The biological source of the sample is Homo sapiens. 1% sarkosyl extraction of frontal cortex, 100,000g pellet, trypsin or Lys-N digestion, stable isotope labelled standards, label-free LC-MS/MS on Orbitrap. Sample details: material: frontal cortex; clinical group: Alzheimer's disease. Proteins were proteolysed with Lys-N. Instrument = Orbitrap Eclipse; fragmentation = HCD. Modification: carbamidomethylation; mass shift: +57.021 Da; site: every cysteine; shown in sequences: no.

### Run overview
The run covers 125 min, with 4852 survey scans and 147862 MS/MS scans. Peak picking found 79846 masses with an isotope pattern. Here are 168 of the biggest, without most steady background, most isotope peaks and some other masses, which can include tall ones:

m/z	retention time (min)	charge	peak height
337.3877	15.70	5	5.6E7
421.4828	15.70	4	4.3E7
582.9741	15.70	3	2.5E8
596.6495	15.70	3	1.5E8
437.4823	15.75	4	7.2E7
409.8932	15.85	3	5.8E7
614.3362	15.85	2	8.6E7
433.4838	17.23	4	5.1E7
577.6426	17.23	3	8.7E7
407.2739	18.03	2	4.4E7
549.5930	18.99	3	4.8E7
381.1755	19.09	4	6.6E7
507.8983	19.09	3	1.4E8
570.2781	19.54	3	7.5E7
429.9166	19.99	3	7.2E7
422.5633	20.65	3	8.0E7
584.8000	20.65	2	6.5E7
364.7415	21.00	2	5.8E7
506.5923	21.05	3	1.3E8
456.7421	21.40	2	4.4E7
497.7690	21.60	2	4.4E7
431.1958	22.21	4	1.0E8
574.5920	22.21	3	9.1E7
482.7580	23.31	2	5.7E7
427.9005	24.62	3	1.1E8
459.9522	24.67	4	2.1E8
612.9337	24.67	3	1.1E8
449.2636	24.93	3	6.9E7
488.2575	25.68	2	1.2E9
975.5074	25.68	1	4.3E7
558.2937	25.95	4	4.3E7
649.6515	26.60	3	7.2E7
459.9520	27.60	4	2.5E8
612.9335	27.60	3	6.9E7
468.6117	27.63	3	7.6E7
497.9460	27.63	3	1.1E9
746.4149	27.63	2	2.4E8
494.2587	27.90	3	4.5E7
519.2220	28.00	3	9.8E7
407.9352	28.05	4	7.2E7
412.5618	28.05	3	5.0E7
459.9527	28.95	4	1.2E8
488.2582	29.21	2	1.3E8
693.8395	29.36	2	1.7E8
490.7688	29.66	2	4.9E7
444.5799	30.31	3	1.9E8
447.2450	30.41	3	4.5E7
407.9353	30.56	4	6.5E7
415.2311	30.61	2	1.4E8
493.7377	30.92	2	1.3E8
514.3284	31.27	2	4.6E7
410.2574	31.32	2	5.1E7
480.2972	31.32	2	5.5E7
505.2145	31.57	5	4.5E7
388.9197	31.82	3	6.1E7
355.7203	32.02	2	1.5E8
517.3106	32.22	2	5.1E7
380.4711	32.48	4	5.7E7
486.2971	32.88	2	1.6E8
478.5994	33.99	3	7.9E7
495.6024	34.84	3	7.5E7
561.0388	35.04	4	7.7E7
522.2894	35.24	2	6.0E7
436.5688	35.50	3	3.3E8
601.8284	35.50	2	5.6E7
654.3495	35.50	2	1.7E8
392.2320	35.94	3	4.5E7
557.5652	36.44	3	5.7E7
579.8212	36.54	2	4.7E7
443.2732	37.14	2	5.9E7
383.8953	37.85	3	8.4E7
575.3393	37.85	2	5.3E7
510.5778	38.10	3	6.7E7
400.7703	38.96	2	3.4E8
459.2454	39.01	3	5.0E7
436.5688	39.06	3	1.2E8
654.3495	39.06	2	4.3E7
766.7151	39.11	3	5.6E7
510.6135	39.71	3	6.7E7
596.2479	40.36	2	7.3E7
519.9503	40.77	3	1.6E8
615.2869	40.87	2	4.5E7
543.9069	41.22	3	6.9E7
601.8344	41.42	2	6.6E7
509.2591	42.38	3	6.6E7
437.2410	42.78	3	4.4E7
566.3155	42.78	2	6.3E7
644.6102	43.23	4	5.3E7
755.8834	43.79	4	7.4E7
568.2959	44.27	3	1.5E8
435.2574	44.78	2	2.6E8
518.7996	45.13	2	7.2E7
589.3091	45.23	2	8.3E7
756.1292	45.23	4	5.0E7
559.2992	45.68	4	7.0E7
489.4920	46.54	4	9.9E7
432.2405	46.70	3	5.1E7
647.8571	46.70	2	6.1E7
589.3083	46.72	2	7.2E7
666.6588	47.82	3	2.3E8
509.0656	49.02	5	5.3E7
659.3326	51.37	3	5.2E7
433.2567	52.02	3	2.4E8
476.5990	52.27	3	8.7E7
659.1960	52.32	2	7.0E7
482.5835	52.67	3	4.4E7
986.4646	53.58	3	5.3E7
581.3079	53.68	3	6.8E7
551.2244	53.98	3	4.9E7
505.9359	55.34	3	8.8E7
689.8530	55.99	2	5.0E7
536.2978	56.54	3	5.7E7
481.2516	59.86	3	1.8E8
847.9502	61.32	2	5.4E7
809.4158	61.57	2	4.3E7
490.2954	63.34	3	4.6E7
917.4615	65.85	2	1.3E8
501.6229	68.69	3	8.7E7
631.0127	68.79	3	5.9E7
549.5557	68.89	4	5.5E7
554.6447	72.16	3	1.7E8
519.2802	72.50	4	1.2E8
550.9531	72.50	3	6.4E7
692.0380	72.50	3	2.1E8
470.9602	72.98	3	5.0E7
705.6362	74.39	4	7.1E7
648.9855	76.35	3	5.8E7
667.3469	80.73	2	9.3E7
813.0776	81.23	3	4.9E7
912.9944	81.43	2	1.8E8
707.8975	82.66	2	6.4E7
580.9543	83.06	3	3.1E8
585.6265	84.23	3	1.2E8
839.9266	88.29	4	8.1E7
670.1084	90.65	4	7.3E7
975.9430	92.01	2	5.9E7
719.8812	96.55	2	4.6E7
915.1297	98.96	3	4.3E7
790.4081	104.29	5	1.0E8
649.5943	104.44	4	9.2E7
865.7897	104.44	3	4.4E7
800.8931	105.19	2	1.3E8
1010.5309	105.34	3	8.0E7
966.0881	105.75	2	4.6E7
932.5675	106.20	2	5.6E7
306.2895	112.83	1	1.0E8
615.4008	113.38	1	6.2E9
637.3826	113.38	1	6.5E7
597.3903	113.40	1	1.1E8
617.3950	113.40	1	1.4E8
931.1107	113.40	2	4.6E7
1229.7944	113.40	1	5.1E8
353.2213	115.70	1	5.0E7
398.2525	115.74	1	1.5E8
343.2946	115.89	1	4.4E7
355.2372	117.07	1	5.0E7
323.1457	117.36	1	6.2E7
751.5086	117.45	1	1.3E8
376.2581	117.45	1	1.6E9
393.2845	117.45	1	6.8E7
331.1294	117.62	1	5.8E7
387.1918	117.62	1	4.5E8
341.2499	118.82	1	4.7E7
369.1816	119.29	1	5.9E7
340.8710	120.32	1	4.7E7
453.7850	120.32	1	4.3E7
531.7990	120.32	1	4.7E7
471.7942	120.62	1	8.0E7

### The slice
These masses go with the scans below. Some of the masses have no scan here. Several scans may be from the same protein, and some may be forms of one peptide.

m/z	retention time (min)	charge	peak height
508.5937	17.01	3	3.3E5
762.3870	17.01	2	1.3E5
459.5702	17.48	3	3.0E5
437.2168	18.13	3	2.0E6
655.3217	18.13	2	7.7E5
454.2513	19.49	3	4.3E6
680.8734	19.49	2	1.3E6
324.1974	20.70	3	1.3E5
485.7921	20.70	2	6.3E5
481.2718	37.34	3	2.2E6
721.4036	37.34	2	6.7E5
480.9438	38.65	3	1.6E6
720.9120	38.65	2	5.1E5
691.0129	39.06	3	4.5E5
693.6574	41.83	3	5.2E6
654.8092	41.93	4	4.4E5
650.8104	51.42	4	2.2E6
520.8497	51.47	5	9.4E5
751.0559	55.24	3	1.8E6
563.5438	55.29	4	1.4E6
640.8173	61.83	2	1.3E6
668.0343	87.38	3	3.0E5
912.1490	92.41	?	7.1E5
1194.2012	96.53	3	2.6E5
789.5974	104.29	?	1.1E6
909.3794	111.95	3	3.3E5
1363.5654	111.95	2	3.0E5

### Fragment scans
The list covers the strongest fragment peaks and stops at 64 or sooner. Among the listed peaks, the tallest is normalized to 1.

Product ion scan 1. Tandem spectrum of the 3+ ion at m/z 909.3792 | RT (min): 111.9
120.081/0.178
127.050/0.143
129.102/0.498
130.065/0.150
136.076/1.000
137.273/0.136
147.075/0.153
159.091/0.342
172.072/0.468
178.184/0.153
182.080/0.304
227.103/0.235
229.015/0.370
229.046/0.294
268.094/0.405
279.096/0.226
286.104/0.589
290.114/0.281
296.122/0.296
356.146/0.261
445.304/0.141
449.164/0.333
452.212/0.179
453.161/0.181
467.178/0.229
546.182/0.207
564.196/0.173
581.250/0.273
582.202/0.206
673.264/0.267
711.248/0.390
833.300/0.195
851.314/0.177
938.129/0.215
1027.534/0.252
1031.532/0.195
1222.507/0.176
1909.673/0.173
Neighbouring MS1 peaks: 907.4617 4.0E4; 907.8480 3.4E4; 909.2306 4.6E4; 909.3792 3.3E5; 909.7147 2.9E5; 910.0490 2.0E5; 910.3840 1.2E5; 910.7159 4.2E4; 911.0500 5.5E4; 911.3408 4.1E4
Best candidate: [+42.0106]-SSSYDEASLAPEETTDSFWEVGNY - 90%
From: Protein kinase C and casein kinase substrate in neurons protein 1 (PACSIN1, Q9BY11)
Explained peaks:
y1 182.08
y2 296.12
y4 452.21
y5 581.25
b4 467.18
b5 582.20
b6 711.25
y2-NH3 279.10
b3-H2O 286.10
b4-H2O 449.16
b5-H2O 564.20
int. GN 172.07
int. PE 227.10
int. PEE 356.15
int. SSYD 453.16
int. PEETTD 673.26
F immonium 120.08
Y immonium 136.08
W immonium 159.09

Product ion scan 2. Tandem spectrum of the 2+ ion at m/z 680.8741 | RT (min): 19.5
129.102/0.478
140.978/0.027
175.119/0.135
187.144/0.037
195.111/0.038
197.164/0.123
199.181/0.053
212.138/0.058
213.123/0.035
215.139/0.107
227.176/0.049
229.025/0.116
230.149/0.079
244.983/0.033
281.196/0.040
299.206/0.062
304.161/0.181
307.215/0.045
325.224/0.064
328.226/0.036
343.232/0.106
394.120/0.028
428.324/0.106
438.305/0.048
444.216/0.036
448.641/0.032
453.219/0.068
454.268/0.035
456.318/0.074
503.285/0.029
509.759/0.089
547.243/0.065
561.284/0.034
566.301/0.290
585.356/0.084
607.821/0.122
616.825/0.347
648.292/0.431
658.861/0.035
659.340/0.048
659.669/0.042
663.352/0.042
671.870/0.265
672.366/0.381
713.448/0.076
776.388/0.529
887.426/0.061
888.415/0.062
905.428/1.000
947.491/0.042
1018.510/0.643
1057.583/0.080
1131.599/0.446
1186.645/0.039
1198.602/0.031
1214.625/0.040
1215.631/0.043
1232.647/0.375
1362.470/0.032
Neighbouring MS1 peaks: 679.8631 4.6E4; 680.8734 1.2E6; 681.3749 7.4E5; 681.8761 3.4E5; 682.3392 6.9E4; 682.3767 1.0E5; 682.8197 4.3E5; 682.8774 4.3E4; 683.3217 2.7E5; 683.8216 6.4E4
Best candidate: KTLIEKTNEER - 99%
From: Clusterin (CLU, P10909)
Explained peaks:
y1 175.12
y2 304.16
y4 547.24
y5 648.29
y6 776.39
y7 905.43
y7^2 453.22
y8 1018.51
y8^2 509.76
y9 1131.60
y9^2 566.30
y10 1232.65
y10^2 616.83
b2 230.15
b3 343.23
b4 456.32
b5 585.36
b6 713.45
b9 1057.58
y7-H2O 887.43
y7-NH3 888.42
y7-H2O^2 444.22
y10-H2O 1214.63
y10-NH3 1215.63
y10-H2O^2 607.82
b2-H2O 212.14
b2-NH3 213.12
b3-H2O 325.22
b4-H2O 438.31
a4 428.32
prec-H2O^2 671.87
prec-NH3^2 672.37
int. TL-CO 187.14
int. LI-CO 199.18
int. TL 215.14
int. LI 227.18

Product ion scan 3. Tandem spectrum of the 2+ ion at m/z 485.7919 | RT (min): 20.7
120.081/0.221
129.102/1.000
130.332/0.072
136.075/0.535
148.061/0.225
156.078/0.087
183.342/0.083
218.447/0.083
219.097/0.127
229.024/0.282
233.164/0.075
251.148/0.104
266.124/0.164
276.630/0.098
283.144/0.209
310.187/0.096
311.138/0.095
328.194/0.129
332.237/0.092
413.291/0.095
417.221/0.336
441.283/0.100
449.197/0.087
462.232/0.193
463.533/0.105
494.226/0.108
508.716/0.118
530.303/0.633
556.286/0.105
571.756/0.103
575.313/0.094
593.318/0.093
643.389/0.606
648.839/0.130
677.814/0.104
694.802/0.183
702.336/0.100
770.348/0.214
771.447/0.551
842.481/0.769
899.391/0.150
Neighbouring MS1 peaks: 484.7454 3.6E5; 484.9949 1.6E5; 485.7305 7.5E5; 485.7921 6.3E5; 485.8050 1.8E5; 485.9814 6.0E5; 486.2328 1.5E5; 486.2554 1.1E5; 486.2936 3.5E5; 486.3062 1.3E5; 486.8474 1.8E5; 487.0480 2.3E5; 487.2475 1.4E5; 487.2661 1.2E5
Best candidate: KAQILAGGRG - 99%
From: Succinate--CoA ligase [GDP-forming] subunit beta, mitochondrial (SUCLG2, Q96I99)
Explained peaks:
y5 417.22
y6 530.30
y7 643.39
y8 771.45
y9 842.48
b3 328.19
b4 441.28
b3-H2O 310.19

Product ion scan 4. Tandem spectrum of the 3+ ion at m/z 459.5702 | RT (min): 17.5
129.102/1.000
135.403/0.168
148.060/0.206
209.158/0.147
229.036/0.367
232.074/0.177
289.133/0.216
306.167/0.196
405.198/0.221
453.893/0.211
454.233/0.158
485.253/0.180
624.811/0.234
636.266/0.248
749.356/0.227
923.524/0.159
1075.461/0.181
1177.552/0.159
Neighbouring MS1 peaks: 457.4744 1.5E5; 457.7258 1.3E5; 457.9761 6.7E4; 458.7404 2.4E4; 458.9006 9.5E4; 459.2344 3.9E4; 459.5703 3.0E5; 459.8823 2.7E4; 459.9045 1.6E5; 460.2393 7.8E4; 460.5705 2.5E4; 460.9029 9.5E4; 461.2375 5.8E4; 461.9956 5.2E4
Best candidate: KKAYHLACKEE - 99%
From: Protein kinase C and casein kinase substrate in neurons protein 1 (PACSIN1, Q9BY11)
Explained peaks:
y1 148.06
y3 405.20
y5 636.27
y6 749.36
y10^2 624.81
b2^2 129.10
b5-NH3^2 306.17
prec-NH3^3 453.89
int. AC 232.07
int. CK 289.13
int. AYHL 485.25

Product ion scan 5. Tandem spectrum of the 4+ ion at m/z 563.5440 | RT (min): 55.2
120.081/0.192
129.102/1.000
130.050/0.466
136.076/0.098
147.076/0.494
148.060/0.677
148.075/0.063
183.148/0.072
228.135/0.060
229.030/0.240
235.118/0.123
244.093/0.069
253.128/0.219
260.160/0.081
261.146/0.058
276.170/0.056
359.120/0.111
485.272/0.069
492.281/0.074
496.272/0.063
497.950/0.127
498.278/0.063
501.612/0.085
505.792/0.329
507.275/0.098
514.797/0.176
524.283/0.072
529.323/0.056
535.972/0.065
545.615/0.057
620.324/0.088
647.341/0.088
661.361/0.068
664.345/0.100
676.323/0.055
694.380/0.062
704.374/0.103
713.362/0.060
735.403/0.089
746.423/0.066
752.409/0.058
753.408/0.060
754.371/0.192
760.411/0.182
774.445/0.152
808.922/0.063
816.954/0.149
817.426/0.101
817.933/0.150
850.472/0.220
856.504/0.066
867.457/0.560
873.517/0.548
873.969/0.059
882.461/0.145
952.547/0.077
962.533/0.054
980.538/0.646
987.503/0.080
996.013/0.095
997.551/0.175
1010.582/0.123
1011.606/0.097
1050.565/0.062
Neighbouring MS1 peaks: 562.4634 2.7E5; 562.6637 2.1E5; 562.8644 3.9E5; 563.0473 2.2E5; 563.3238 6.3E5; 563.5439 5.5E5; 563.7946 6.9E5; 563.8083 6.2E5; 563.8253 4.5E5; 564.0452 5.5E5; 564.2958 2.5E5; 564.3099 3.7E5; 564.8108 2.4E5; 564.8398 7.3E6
Best candidate: KVSELHQEVKNNLLNEDLE - 90%
From: Protein kinase C and casein kinase substrate in neurons protein 1 (PACSIN1, Q9BY11)
Explained peaks:
y1 148.06
y2 261.15
b6 694.38
b9 1050.57
b13^2 760.41
b13^3 507.28
b14^2 816.95
b15^2 873.97
b17^2 996.01
b17^3 664.35
y1-H2O 130.05
b17-NH3^2 987.50
int. NED 359.12
int. QEVK 485.27
Looks chimeric with: KFGTINIVHP/2 at m/z 563.32, with y2 253.13, b2 276.17, b6 661.36, b7 774.45, y8 850.47, b8 873.52, y9 997.55, b9 1010.58

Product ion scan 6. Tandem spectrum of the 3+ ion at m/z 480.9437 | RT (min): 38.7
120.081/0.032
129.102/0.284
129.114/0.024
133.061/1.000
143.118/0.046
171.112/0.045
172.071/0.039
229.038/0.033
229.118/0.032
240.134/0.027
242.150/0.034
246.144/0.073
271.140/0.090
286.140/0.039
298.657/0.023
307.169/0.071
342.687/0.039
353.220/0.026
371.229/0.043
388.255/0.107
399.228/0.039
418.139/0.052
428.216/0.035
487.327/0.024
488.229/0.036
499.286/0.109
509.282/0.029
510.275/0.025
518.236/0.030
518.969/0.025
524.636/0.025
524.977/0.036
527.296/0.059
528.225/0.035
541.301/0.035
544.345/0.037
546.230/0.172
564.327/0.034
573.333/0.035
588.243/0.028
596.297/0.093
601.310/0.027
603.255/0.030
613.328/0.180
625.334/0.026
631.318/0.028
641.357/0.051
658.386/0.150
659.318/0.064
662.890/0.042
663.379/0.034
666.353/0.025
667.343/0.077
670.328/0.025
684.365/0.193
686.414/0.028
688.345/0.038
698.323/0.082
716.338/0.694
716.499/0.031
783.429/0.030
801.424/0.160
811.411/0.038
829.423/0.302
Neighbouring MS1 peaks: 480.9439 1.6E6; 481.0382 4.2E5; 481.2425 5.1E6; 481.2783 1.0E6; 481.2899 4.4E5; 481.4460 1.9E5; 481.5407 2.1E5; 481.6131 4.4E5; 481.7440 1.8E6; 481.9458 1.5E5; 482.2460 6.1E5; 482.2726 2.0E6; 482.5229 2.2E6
Best candidate: KEIQNAVNGVKQI - 99%
From: Clusterin (CLU, P10909)
Explained peaks:
y3 388.26
y4 487.33
y5 544.35
y6 658.39
b3 371.23
b4 499.29
b5 613.33
b5^2 307.17
b6 684.37
b6^2 342.69
b7 783.43
y2-H2O 242.15
y6-NH3 641.36
b2-H2O 240.13
b3-H2O 353.22
b5-NH3 596.30
b5-NH3^2 298.66
b6-H2O 666.35
b6-NH3 667.34
int. VNG 271.14

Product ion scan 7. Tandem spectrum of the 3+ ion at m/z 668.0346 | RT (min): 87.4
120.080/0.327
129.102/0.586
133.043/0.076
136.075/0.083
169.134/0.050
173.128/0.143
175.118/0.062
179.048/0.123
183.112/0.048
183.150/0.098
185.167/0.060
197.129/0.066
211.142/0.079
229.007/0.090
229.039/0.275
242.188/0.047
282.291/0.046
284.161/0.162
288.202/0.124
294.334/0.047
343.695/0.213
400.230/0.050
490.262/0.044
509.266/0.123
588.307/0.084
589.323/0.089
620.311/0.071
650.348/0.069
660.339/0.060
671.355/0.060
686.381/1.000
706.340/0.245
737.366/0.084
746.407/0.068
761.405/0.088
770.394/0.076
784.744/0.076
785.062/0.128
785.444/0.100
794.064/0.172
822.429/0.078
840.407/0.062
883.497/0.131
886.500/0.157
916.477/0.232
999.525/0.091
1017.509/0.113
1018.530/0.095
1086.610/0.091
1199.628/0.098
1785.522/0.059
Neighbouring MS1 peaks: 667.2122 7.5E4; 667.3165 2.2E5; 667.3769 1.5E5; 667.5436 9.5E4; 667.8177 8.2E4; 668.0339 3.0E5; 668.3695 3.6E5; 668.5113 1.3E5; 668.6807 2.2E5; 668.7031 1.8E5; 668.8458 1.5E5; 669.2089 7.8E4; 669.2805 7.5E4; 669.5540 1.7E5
Best candidate: KLFDSDPITVTVPVEVSR - 99%
From: Clusterin (CLU, P10909)
Explained peaks:
y1 175.12
y4 490.26
y5 589.32
y6 686.38
y6^2 343.70
y7 785.44
y8 886.50
y10 1086.61
b2 242.19
b6 706.34
b8 916.48
b9 1017.51
b9^2 509.27
b9-H2O 999.53
b11-H2O 1199.63
b12-NH3^2 650.35
int. VP-CO 169.13
int. PI-CO 183.15
int. VP 197.13
int. PI 211.14
F immonium 120.08

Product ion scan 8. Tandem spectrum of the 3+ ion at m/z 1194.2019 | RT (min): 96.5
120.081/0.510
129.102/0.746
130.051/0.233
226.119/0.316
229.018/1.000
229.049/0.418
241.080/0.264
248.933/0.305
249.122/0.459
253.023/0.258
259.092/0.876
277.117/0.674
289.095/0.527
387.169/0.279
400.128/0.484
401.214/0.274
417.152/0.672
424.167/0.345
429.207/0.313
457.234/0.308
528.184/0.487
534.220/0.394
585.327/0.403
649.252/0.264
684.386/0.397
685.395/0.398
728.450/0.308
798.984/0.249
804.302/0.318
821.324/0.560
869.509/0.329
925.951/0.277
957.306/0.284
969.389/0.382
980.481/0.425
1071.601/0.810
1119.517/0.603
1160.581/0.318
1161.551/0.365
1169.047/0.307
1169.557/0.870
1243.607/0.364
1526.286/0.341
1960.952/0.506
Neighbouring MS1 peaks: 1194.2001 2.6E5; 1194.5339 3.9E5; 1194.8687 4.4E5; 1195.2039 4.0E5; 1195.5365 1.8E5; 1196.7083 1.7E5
Best candidate: KVLEDVGKTTPQYM[+15.9949]ENMEQVFEQCQQFEE - 50%; else KVLEDVGKTTPQYMENM[+15.9949]EQVFEQCQQFEE - 40%
From: Protein kinase C and casein kinase substrate in neurons protein 1 (PACSIN1, Q9BY11)
Explained peaks (best match):
y3 424.17
b5 585.33
b6 684.39
b8 869.51
b10 1071.60
b19^2 1119.52
b20^2 1169.05
y1-H2O 130.05
y2-H2O 259.09
y4-H2O 534.22
int. QCQ 417.15
F immonium 120.08

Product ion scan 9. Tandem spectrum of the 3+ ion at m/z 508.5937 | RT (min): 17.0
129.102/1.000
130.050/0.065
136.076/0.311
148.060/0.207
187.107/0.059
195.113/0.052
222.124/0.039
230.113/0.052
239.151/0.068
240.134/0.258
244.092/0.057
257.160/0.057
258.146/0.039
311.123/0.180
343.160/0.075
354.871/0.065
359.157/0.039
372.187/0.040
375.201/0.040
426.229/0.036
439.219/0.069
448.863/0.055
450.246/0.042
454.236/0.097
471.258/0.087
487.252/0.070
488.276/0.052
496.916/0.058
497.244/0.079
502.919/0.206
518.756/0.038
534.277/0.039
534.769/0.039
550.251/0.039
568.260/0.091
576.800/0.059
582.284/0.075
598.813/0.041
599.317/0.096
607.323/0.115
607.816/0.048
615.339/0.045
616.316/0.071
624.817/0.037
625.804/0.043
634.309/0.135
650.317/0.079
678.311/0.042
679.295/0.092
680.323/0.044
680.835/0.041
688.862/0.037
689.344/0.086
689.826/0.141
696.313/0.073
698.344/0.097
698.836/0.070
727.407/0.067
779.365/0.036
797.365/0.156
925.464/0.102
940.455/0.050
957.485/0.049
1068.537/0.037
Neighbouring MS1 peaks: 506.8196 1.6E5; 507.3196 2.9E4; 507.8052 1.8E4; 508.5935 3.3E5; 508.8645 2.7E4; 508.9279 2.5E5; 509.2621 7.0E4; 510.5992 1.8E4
Best candidate: KQDVQKTQEKYE - 99%
From: Protein kinase C and casein kinase substrate in neurons protein 1 (PACSIN1, Q9BY11)
Explained peaks:
y1 148.06
y2 311.12
y3 439.22
y4 568.26
y5 696.31
y6 797.37
y7 925.46
y9^2 576.80
y10^2 634.31
y11^2 698.34
b2 257.16
b3 372.19
b4 471.26
b5 599.32
b6 727.41
b10^2 607.32
b11^2 688.86
y1-H2O 130.05
y4-H2O 550.25
y5-H2O 678.31
y5-NH3 679.30
y6-H2O 779.37
y8-NH3^2 518.76
y10-NH3^2 625.80
y11-H2O^2 689.34
y11-NH3^2 689.83
b2-H2O 239.15
b2-NH3 240.13
b4-NH3 454.24
b5-NH3 582.28
b9-NH3 1068.54
b9-H2O^2 534.28
b9-NH3^2 534.77
b10-NH3^2 598.81
prec-NH3^3 502.92
int. TQ 230.11
int. QD 244.09
int. EK 258.15
int. QDV 343.16
int. TQE 359.16
int. KTQE 487.25
Y immonium 136.08

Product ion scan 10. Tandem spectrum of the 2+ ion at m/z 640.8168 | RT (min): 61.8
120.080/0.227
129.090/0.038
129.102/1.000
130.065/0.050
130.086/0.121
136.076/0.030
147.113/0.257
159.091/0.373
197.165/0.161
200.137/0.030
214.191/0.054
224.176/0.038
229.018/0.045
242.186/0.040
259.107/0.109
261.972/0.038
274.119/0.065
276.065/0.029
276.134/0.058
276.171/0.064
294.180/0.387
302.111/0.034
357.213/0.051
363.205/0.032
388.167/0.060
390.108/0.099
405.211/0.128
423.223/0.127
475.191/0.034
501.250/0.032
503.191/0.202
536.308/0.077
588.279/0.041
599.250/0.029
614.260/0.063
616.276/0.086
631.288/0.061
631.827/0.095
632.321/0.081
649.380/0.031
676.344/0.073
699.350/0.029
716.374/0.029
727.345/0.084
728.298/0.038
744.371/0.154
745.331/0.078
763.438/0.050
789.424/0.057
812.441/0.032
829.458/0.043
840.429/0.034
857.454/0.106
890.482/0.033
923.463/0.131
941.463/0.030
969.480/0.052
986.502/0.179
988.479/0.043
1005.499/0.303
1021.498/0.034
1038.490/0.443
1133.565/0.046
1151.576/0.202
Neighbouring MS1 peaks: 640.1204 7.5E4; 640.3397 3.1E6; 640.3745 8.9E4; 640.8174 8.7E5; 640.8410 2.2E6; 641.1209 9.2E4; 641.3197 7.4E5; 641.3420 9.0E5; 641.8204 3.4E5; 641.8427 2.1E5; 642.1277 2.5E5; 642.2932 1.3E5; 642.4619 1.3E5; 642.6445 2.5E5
Best candidate: KAYGQQLTDWA - 90%
From: Protein kinase C and casein kinase substrate in neurons protein 1 (PACSIN1, Q9BY11)
Explained peaks:
y2 276.13
b2 200.14
b3 363.21
b6 676.34
b7 789.42
b8 890.48
b9 1005.50
b9-NH3 988.48
Y immonium 136.08
W immonium 159.09
Looks chimeric with: KIDCNLLEFK/2 at m/z 640.34, with y1 147.11, b2 242.19, y2 294.18, b3 357.21, y3 423.22, y4 536.31, b5 631.29, b6 744.37, y6 763.44, b7 857.45, y7 923.46, b8 986.50, y8 1038.49, b9 1133.57, y9 1151.58

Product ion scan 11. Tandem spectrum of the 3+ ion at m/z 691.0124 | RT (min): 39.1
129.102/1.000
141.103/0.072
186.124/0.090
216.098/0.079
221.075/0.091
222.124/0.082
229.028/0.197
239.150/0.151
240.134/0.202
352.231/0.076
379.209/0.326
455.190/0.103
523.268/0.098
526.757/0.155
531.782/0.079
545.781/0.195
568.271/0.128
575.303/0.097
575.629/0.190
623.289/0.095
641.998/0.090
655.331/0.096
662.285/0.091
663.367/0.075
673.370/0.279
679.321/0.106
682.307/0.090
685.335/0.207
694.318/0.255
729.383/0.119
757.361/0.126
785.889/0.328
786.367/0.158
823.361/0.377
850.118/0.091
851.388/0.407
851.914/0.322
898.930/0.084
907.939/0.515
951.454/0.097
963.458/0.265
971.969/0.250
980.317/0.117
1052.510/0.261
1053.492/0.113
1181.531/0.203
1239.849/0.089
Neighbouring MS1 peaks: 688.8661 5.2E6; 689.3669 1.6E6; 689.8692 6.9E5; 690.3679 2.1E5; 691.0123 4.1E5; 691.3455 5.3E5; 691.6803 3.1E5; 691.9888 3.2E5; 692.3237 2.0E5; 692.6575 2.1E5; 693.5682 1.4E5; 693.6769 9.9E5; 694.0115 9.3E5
Best candidate: KQIMGGFKETKEAEDGFR - 99%
From: Protein kinase C and casein kinase substrate in neurons protein 1 (PACSIN1, Q9BY11)
Explained peaks:
y3 379.21
y5 623.29
y6 694.32
y7 823.36
y8 951.45
y9 1052.51
y9^2 526.76
y10 1181.53
y11^2 655.33
y13^2 757.36
y14^2 785.89
y15^2 851.39
y16^2 907.94
y17^2 971.97
y16-H2O^2 898.93
y17-NH3^2 963.46
b2-H2O 239.15
b2-NH3 240.13
b3-H2O 352.23
prec-NH3^3 685.34

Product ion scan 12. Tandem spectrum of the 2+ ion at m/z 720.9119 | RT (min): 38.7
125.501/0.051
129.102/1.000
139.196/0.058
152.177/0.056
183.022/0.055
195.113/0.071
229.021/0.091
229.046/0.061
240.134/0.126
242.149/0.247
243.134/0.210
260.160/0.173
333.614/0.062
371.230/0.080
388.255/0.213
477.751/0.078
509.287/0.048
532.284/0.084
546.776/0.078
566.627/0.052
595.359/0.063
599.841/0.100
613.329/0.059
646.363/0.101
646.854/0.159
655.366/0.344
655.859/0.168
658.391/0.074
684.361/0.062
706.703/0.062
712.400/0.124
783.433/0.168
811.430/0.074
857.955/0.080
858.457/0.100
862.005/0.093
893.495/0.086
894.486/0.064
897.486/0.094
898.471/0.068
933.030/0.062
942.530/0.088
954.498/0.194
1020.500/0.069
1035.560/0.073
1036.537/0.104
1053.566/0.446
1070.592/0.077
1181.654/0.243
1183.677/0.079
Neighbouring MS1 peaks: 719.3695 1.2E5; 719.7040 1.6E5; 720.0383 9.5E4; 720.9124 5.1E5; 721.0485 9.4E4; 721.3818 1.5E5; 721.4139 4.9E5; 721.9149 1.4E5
The same neutral mass as scan 6, at another charge and at about the same time. Recurring here: scan 6's b3, b5, b6, b7, y3 and y6.
Best candidate: KEIQNAVNGVKQI - 99%
From: Clusterin (CLU, P10909)
Explained peaks:
y2 260.16
y3 388.26
y6 658.39
y9 942.53
y10 1070.59
y11 1183.68
b3 371.23
b5 613.33
b6 684.36
b7 783.43
b8 897.49
b9 954.50
b9^2 477.75
b10 1053.57
b11 1181.65
b12^2 655.37
y2-H2O 242.15
y2-NH3 243.13
b2-H2O 240.13
b10-H2O 1035.56
b10-NH3 1036.54
b12-H2O^2 646.36
b12-NH3^2 646.85
prec-NH3^2 712.40

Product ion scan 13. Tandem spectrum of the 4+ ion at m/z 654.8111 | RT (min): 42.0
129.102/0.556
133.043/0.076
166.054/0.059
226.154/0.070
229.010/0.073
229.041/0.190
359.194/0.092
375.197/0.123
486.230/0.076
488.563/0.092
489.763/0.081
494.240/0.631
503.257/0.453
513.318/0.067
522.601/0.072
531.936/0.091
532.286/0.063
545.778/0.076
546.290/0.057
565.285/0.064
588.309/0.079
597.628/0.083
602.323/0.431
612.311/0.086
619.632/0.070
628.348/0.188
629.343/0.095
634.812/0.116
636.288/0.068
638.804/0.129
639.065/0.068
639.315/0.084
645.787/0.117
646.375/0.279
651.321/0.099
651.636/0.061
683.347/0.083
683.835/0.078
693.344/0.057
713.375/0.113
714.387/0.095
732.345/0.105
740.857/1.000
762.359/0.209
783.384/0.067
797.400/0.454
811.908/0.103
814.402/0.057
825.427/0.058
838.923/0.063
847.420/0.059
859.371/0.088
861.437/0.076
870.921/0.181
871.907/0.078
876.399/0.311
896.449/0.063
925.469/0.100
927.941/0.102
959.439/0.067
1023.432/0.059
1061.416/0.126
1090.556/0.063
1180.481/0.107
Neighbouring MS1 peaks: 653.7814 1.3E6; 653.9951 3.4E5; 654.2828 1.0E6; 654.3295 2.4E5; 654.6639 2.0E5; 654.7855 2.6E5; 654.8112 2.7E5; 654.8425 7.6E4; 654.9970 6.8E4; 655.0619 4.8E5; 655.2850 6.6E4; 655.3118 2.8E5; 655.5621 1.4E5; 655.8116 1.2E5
Best candidate: KRIDDGHRLCNDLM[+15.9949]NCVQERA - 99%
From: Protein kinase C and casein kinase substrate in neurons protein 1 (PACSIN1, Q9BY11)
Explained peaks:
y3 375.20
y4 503.26
y5 602.32
y6 762.36
y7 876.40
y8 1023.43
b4 513.32
b5 628.35
b8^2 489.76
b11^2 683.35
b12^2 740.86
b12^3 494.24
b13^2 797.40
b13^3 531.94
b14^2 870.92
b15^2 927.94
y4-NH3 486.23
y7-NH3 859.37
y8-CH4SO 959.44
b12-NH3^2 732.35
C(cam) immonium 133.04

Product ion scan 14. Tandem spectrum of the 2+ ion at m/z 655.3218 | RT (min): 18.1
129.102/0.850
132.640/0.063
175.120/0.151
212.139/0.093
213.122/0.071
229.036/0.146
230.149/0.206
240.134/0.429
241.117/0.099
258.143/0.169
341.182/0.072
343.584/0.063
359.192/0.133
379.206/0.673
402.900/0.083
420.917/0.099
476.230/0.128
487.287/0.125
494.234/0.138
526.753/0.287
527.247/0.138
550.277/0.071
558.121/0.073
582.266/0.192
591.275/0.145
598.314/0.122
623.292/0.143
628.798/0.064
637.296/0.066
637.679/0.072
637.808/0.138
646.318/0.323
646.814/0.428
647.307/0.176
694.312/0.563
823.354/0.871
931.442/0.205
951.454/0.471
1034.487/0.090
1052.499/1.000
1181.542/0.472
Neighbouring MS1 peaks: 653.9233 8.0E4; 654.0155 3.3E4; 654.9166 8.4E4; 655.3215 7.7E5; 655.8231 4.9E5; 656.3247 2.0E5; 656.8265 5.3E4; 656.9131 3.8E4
Compared with scan 11, this peptide measures about 761.39 Da lighter. Shared peaks include that scan's y3, y6, y7, y8, y9, y9^2 and y10. Shifted by that mass, divided by the ion's charge: scan 11's y17^2 to 591.28 (y10^2 here).
Best candidate: KETKEAEDGFR - 99%
From: Protein kinase C and casein kinase substrate in neurons protein 1 (PACSIN1, Q9BY11) (or a close relative)
Explained peaks:
y1 175.12
y3 379.21
y4 494.23
y6 694.31
y7 823.35
y8 951.45
y8^2 476.23
y9 1052.50
y9^2 526.75
y10 1181.54
y10^2 591.28
b2 258.14
b3 359.19
b4 487.29
b8 931.44
y9-H2O 1034.49
y10-H2O^2 582.27
b2-H2O 240.13
b2-NH3 241.12
b3-H2O 341.18
b5-H2O 598.31
a2 230.15
prec-H2O^2 646.32
prec-NH3^2 646.81

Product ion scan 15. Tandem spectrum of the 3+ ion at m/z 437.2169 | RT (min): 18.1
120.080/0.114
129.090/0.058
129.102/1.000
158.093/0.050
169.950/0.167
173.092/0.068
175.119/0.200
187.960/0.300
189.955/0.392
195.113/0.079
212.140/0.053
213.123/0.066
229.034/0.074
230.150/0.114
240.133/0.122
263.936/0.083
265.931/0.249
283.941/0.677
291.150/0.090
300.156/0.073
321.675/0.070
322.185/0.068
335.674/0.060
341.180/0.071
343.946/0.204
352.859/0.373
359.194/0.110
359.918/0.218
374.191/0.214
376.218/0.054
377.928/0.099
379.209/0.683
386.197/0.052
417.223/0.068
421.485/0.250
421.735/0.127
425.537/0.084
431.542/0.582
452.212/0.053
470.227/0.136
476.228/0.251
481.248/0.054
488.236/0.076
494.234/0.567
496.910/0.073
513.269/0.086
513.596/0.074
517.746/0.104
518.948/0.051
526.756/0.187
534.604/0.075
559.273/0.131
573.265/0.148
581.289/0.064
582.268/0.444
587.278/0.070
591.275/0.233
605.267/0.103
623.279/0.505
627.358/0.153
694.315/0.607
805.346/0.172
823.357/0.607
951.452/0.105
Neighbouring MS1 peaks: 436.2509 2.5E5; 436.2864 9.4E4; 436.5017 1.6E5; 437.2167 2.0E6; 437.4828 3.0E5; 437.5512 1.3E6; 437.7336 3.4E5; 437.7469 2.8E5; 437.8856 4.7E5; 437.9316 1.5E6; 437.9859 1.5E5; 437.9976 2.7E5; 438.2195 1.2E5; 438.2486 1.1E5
Same neutral mass as scan 14, at another charge and at about the same time. The peaks in common include that scan's y3, y4, y6, y7, y8, y8^2, y9^2 and y10^2.
Best candidate: KETKEAEDGFR - 99%
From: Protein kinase C and casein kinase substrate in neurons protein 1 (PACSIN1, Q9BY11) (or a close relative)
Explained peaks:
y1 175.12
y2 322.19
y3 379.21
y4 494.23
y5 623.28
y6 694.32
y7 823.36
y8 951.45
y8^2 476.23
y9^2 526.76
y10^2 591.28
b3 359.19
y1-NH3 158.09
y5-H2O 605.27
y7-H2O 805.35
y9-H2O^2 517.75
y10-H2O^2 582.27
b2-H2O 240.13
b3-H2O 341.18
b5-NH3^2 300.16
b6-NH3^2 335.67
a2 230.15
prec-NH3^3 431.54
int. ETKE 488.24
F immonium 120.08

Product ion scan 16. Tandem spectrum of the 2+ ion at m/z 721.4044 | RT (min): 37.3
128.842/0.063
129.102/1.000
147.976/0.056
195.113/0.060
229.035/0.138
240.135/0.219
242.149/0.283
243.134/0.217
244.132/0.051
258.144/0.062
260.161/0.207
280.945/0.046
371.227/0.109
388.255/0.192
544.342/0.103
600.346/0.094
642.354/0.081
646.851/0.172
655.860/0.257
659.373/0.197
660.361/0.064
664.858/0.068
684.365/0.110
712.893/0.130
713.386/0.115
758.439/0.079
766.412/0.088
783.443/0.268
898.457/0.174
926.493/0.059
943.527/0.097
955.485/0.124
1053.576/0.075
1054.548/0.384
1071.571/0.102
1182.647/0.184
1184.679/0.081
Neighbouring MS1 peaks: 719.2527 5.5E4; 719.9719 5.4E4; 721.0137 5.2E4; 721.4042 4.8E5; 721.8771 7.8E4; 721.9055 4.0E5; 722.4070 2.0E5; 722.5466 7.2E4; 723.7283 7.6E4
Compared with scan 6, the neutral mass is about 0.98 Da heavier. Shared peaks include that scan's b3, b6, b7, y3 and y5. Moved by the same mass: scan 6's y6 to 659.37.
Best candidate: KEIQNAVN[+0.9840]GVKQI - 99%
From: Clusterin (CLU, P10909)
Explained peaks:
y2 260.16
y3 388.26
y5 544.34
y6 659.37
y7 758.44
y9 943.53
y10 1071.57
y11 1184.68
b2 258.14
b3 371.23
b6 684.37
b7 783.44
b8 898.46
b9 955.49
b10 1054.55
b11 1182.65
b12^2 655.86
y2-H2O 242.15
y2-NH3 243.13
y6-NH3 642.35
y9-NH3 926.49
b2-H2O 240.14
b7-NH3 766.41
b12-H2O^2 646.85
prec-NH3^2 712.89

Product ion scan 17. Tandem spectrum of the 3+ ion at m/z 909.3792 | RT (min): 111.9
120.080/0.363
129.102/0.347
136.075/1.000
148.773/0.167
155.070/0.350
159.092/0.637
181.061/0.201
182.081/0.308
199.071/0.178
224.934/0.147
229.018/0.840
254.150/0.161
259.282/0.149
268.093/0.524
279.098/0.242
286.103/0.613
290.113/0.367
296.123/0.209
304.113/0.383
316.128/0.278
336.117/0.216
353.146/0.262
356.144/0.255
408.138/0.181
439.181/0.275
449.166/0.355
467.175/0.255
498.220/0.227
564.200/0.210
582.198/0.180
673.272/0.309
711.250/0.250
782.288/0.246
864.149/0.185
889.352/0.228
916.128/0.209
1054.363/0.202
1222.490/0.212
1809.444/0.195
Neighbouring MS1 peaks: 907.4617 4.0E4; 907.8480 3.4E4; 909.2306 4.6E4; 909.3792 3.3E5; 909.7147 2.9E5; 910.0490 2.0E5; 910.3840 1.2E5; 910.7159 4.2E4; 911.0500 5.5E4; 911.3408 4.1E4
Same precursor as scan 1 and at about the same time. Shared peaks include that scan's b4, b5, b6, y1 and y2.
Best candidate: [+42.0106]-SSSYDEASLAPEETTDSFWEVGNY - 90%
From: Protein kinase C and casein kinase substrate in neurons protein 1 (PACSIN1, Q9BY11)
Explained peaks:
y1 182.08
y2 296.12
y3 353.15
b3 304.11
b4 467.18
b5 582.20
b6 711.25
b7 782.29
y2-NH3 279.10
y3-NH3 336.12
b2-H2O 199.07
b3-H2O 286.10
b4-H2O 449.17
b5-H2O 564.20
a4 439.18
int. WE 316.13
int. PEE 356.14
int. YDE 408.14
int. PEETTD 673.27
F immonium 120.08
Y immonium 136.08
W immonium 159.09

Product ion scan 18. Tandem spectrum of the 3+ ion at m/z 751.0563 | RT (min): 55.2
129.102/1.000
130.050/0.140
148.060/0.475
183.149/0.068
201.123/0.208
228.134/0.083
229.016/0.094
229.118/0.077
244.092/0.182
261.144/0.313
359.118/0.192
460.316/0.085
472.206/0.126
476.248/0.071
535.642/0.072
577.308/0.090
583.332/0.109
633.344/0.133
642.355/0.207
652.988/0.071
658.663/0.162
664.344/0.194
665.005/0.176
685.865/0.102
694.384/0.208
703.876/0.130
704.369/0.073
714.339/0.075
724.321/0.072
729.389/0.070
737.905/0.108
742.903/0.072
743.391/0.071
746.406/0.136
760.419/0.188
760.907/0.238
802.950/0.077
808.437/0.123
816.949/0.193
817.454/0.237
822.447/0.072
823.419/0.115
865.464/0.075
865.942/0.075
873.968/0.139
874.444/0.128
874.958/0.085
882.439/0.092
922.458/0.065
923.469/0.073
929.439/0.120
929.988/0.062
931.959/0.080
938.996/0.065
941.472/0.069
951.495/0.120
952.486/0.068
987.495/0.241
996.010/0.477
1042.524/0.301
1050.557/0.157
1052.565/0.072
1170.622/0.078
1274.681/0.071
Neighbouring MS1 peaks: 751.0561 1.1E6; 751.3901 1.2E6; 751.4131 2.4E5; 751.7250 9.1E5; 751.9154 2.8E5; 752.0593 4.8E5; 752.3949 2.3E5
Same neutral mass as scan 5, at another charge and at about the same time. Shared peaks include that scan's b6, b9, b13^2, b14^2, b15^2, b17^2, y1 and y2.
Best candidate: KVSELHQEVKNNLLNEDLE - 99%
From: Protein kinase C and casein kinase substrate in neurons protein 1 (PACSIN1, Q9BY11)
Explained peaks:
y1 148.06
y2 261.14
b6 694.38
b7 822.45
b8 951.50
b8^2 476.25
b9 1050.56
b12^2 703.88
b13^2 760.42
b14^2 816.95
b15^2 873.97
b17^2 996.01
b18^2 1052.57
y1-H2O 130.05
y6-H2O 714.34
y8-H2O 941.47
b11-H2O 1274.68
b14-NH3^2 808.44
b15-NH3^2 865.46
b16-NH3^2 929.99
b17-NH3^2 987.50
int. NED 359.12
int. LNED 472.21
b14^2 M+1 817.45

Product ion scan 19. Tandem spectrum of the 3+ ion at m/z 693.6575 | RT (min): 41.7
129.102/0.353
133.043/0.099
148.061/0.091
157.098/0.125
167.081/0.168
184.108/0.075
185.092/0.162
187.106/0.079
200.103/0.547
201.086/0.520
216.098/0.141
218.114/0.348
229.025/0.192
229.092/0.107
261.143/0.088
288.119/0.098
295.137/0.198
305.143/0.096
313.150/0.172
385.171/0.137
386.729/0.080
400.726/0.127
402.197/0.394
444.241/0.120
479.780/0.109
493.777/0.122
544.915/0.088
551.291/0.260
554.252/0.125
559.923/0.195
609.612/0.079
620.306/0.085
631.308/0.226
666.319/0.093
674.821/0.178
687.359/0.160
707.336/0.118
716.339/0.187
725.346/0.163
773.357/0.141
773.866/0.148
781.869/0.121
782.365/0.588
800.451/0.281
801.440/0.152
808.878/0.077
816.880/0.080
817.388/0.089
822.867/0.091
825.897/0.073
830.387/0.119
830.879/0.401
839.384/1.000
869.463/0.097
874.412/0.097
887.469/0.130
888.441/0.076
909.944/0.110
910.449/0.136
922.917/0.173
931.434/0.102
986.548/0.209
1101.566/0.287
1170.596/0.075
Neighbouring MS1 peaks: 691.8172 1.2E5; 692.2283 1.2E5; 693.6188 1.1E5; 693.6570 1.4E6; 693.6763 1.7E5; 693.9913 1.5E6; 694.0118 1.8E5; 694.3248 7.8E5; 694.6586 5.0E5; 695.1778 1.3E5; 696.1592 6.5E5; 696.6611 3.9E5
Best candidate: KCREILSVDCSTNNPSQA - 99%
From: Clusterin (CLU, P10909)
Explained peaks:
y2 218.11
y3 305.14
y4 402.20
b5 687.36
b6 800.45
b6^2 400.73
b7 887.47
b7^2 444.24
b8 986.55
b8^2 493.78
b9 1101.57
b9^2 551.29
b10^2 631.31
b11^2 674.82
b12^2 725.35
b13^2 782.37
b14^2 839.38
b16^2 931.43
y2-H2O 200.10
y2-NH3 201.09
y3-NH3 288.12
y4-NH3 385.17
b7-H2O 869.46
b11-NH3^2 666.32
b12-H2O^2 716.34
b13-H2O^2 773.36
b13-NH3^2 773.87
b14-H2O^2 830.39
b14-NH3^2 830.88
b16-NH3^2 922.92
int. PS-CO 157.10
int. PS-H2O 167.08
int. PS 185.09
int. SV 187.11
int. TN 216.10
int. NN 229.09
int. PSQ-H2O 295.14
int. PSQ 313.15
C(cam) immonium 133.04

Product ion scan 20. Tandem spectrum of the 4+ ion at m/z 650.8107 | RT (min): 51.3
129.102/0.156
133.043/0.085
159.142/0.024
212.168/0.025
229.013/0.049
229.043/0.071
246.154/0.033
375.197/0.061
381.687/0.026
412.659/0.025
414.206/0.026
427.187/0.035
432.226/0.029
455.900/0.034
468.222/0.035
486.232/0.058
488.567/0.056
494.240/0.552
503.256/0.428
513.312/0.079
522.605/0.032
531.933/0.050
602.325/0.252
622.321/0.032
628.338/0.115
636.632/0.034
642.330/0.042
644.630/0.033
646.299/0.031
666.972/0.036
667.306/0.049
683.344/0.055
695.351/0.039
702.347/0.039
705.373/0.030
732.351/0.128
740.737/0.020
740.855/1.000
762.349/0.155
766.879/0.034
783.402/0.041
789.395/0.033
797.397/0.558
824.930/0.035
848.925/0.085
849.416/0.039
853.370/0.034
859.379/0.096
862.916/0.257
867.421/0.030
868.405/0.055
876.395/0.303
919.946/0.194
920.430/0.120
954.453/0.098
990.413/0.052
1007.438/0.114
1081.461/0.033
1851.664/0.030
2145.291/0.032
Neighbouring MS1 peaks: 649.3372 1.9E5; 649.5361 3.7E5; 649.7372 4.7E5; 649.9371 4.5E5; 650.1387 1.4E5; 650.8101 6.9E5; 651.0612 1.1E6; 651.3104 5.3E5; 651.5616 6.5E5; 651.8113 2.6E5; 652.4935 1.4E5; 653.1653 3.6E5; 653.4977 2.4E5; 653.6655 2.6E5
Relative to scan 13, the neutral mass is about 16.00 Da lighter. The peaks in common include scan 13's b12^3, b13^2, b13^3, y3, y4, y5, y6 and y7. Moved by the same mass, divided by the ion's charge: scan 13's b14^2 to 862.92, b15^2 to 919.95, y8 to 1007.44.
Best candidate: KRIDDGHRLCNDLMNCVQERA - 99%
From: Protein kinase C and casein kinase substrate in neurons protein 1 (PACSIN1, Q9BY11)
Explained peaks:
y2 246.15
y3 375.20
y4 503.26
y5 602.33
y6 762.35
y7 876.40
y8 1007.44
b4 513.31
b5 628.34
b11^2 683.34
b11^3 455.90
b12^2 740.86
b12^3 494.24
b13^2 797.40
b13^3 531.93
b14^2 862.92
b15^2 919.95
b16^3 666.97
y4-NH3 486.23
y7-NH3 859.38
y8-NH3 990.41
b12-NH3^2 732.35
prec-H2O^4 646.30
int. QER 414.21
C(cam) immonium 133.04
b16^3 M+1 667.31

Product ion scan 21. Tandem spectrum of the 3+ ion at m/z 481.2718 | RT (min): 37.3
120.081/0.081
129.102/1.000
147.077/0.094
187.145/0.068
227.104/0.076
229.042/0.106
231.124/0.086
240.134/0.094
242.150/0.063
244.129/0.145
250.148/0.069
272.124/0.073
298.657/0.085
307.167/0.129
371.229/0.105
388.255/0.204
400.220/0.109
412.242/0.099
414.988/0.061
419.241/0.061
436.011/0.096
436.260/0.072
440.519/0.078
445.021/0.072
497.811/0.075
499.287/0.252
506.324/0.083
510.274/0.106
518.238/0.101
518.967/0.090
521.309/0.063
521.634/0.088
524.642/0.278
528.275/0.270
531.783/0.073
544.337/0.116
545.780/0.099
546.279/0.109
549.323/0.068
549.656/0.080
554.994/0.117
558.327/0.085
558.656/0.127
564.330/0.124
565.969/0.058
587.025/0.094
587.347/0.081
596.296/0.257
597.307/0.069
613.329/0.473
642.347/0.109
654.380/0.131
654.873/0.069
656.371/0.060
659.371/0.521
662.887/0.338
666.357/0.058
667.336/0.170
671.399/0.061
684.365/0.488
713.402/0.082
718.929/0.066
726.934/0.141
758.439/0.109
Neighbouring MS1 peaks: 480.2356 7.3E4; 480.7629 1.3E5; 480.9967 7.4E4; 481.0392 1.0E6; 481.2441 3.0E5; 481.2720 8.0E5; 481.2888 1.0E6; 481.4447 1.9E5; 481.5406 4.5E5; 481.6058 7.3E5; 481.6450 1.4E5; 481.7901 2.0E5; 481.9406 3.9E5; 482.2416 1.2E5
The same neutral mass as scan 16, in a different charge state and at about the same time. Recurring here: that scan's b3, b6, y3, y6 and y7.
Best candidate: KEIQNAVN[+0.9840]GVKQI - 95%
From: Clusterin (CLU, P10909)
Explained peaks:
y3 388.26
y6 659.37
y7 758.44
b3 371.23
b4 499.29
b4^2 250.15
b5 613.33
b5^2 307.17
b6 684.37
y2-H2O 242.15
y6-NH3 642.35
b2-H2O 240.13
b5-NH3^2 298.66
b6-H2O 666.36
b6-NH3 667.34
a6 656.37
int. VN[+0.9840]G 272.12
int. N[+0.9840]GVK 400.22

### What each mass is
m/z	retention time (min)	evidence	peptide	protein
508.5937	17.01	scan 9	KQDVQKTQEKYE	PACSIN1
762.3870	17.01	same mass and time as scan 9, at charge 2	KQDVQKTQEKYE	PACSIN1
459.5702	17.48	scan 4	KKAYHLACKEE	PACSIN1
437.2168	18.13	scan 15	KETKEAEDGFR	PACSIN1 (or a close relative)
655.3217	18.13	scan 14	KETKEAEDGFR	PACSIN1 (or a close relative)
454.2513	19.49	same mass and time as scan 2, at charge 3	KTLIEKTNEER	CLU
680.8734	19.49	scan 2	KTLIEKTNEER	CLU
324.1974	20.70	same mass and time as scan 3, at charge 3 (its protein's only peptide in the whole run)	KAQILAGGRG	SUCLG2 (rests on one peptide)
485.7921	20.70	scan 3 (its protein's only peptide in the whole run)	KAQILAGGRG	SUCLG2 (rests on one peptide)
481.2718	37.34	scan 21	KEIQNAVN[+0.9840]GVKQI	CLU
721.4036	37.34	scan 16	KEIQNAVN[+0.9840]GVKQI	CLU
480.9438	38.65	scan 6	KEIQNAVNGVKQI	CLU
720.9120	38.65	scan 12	KEIQNAVNGVKQI	CLU
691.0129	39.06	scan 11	KQIMGGFKETKEAEDGFR	PACSIN1
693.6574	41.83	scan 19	KCREILSVDCSTNNPSQA	CLU
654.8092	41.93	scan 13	KRIDDGHRLCNDLM[+15.9949]NCVQERA	PACSIN1
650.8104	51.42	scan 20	KRIDDGHRLCNDLMNCVQERA	PACSIN1
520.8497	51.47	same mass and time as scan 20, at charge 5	KRIDDGHRLCNDLMNCVQERA	PACSIN1
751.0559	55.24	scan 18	KVSELHQEVKNNLLNEDLE	PACSIN1
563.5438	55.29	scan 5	KVSELHQEVKNNLLNEDLE	PACSIN1
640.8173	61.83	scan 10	KAYGQQLTDWA	PACSIN1
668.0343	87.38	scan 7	KLFDSDPITVTVPVEVSR	CLU
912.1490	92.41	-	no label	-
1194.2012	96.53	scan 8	KVLEDVGKTTPQYM[+15.9949]ENMEQVFEQCQQFEE (site uncertain)	PACSIN1
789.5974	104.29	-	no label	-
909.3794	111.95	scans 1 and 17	[+42.0106]-SSSYDEASLAPEETTDSFWEVGNY	PACSIN1
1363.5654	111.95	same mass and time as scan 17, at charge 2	[+42.0106]-SSSYDEASLAPEETTDSFWEVGNY	PACSIN1

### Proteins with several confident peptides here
- Scans 1, 4, 5, 8, 9, 10, 11, 13, 14, 15, 17, 18 and 20: 9 peptides of Protein kinase C and casein kinase substrate in neurons protein 1 (PACSIN1, Q9BY11). These scans cover residues 2-25, 30-50, 54-64, 93-111, 123-140, 157-167 and 199-239 of its 444 residues. 1 of the peptides could also come from a close relative.
- Scans 2, 6, 7, 12, 16, 19 and 21: 4 peptides of Clusterin (CLU, P10909). These scans cover residues 44-67, 304-321 and 408-425 of its 449 residues.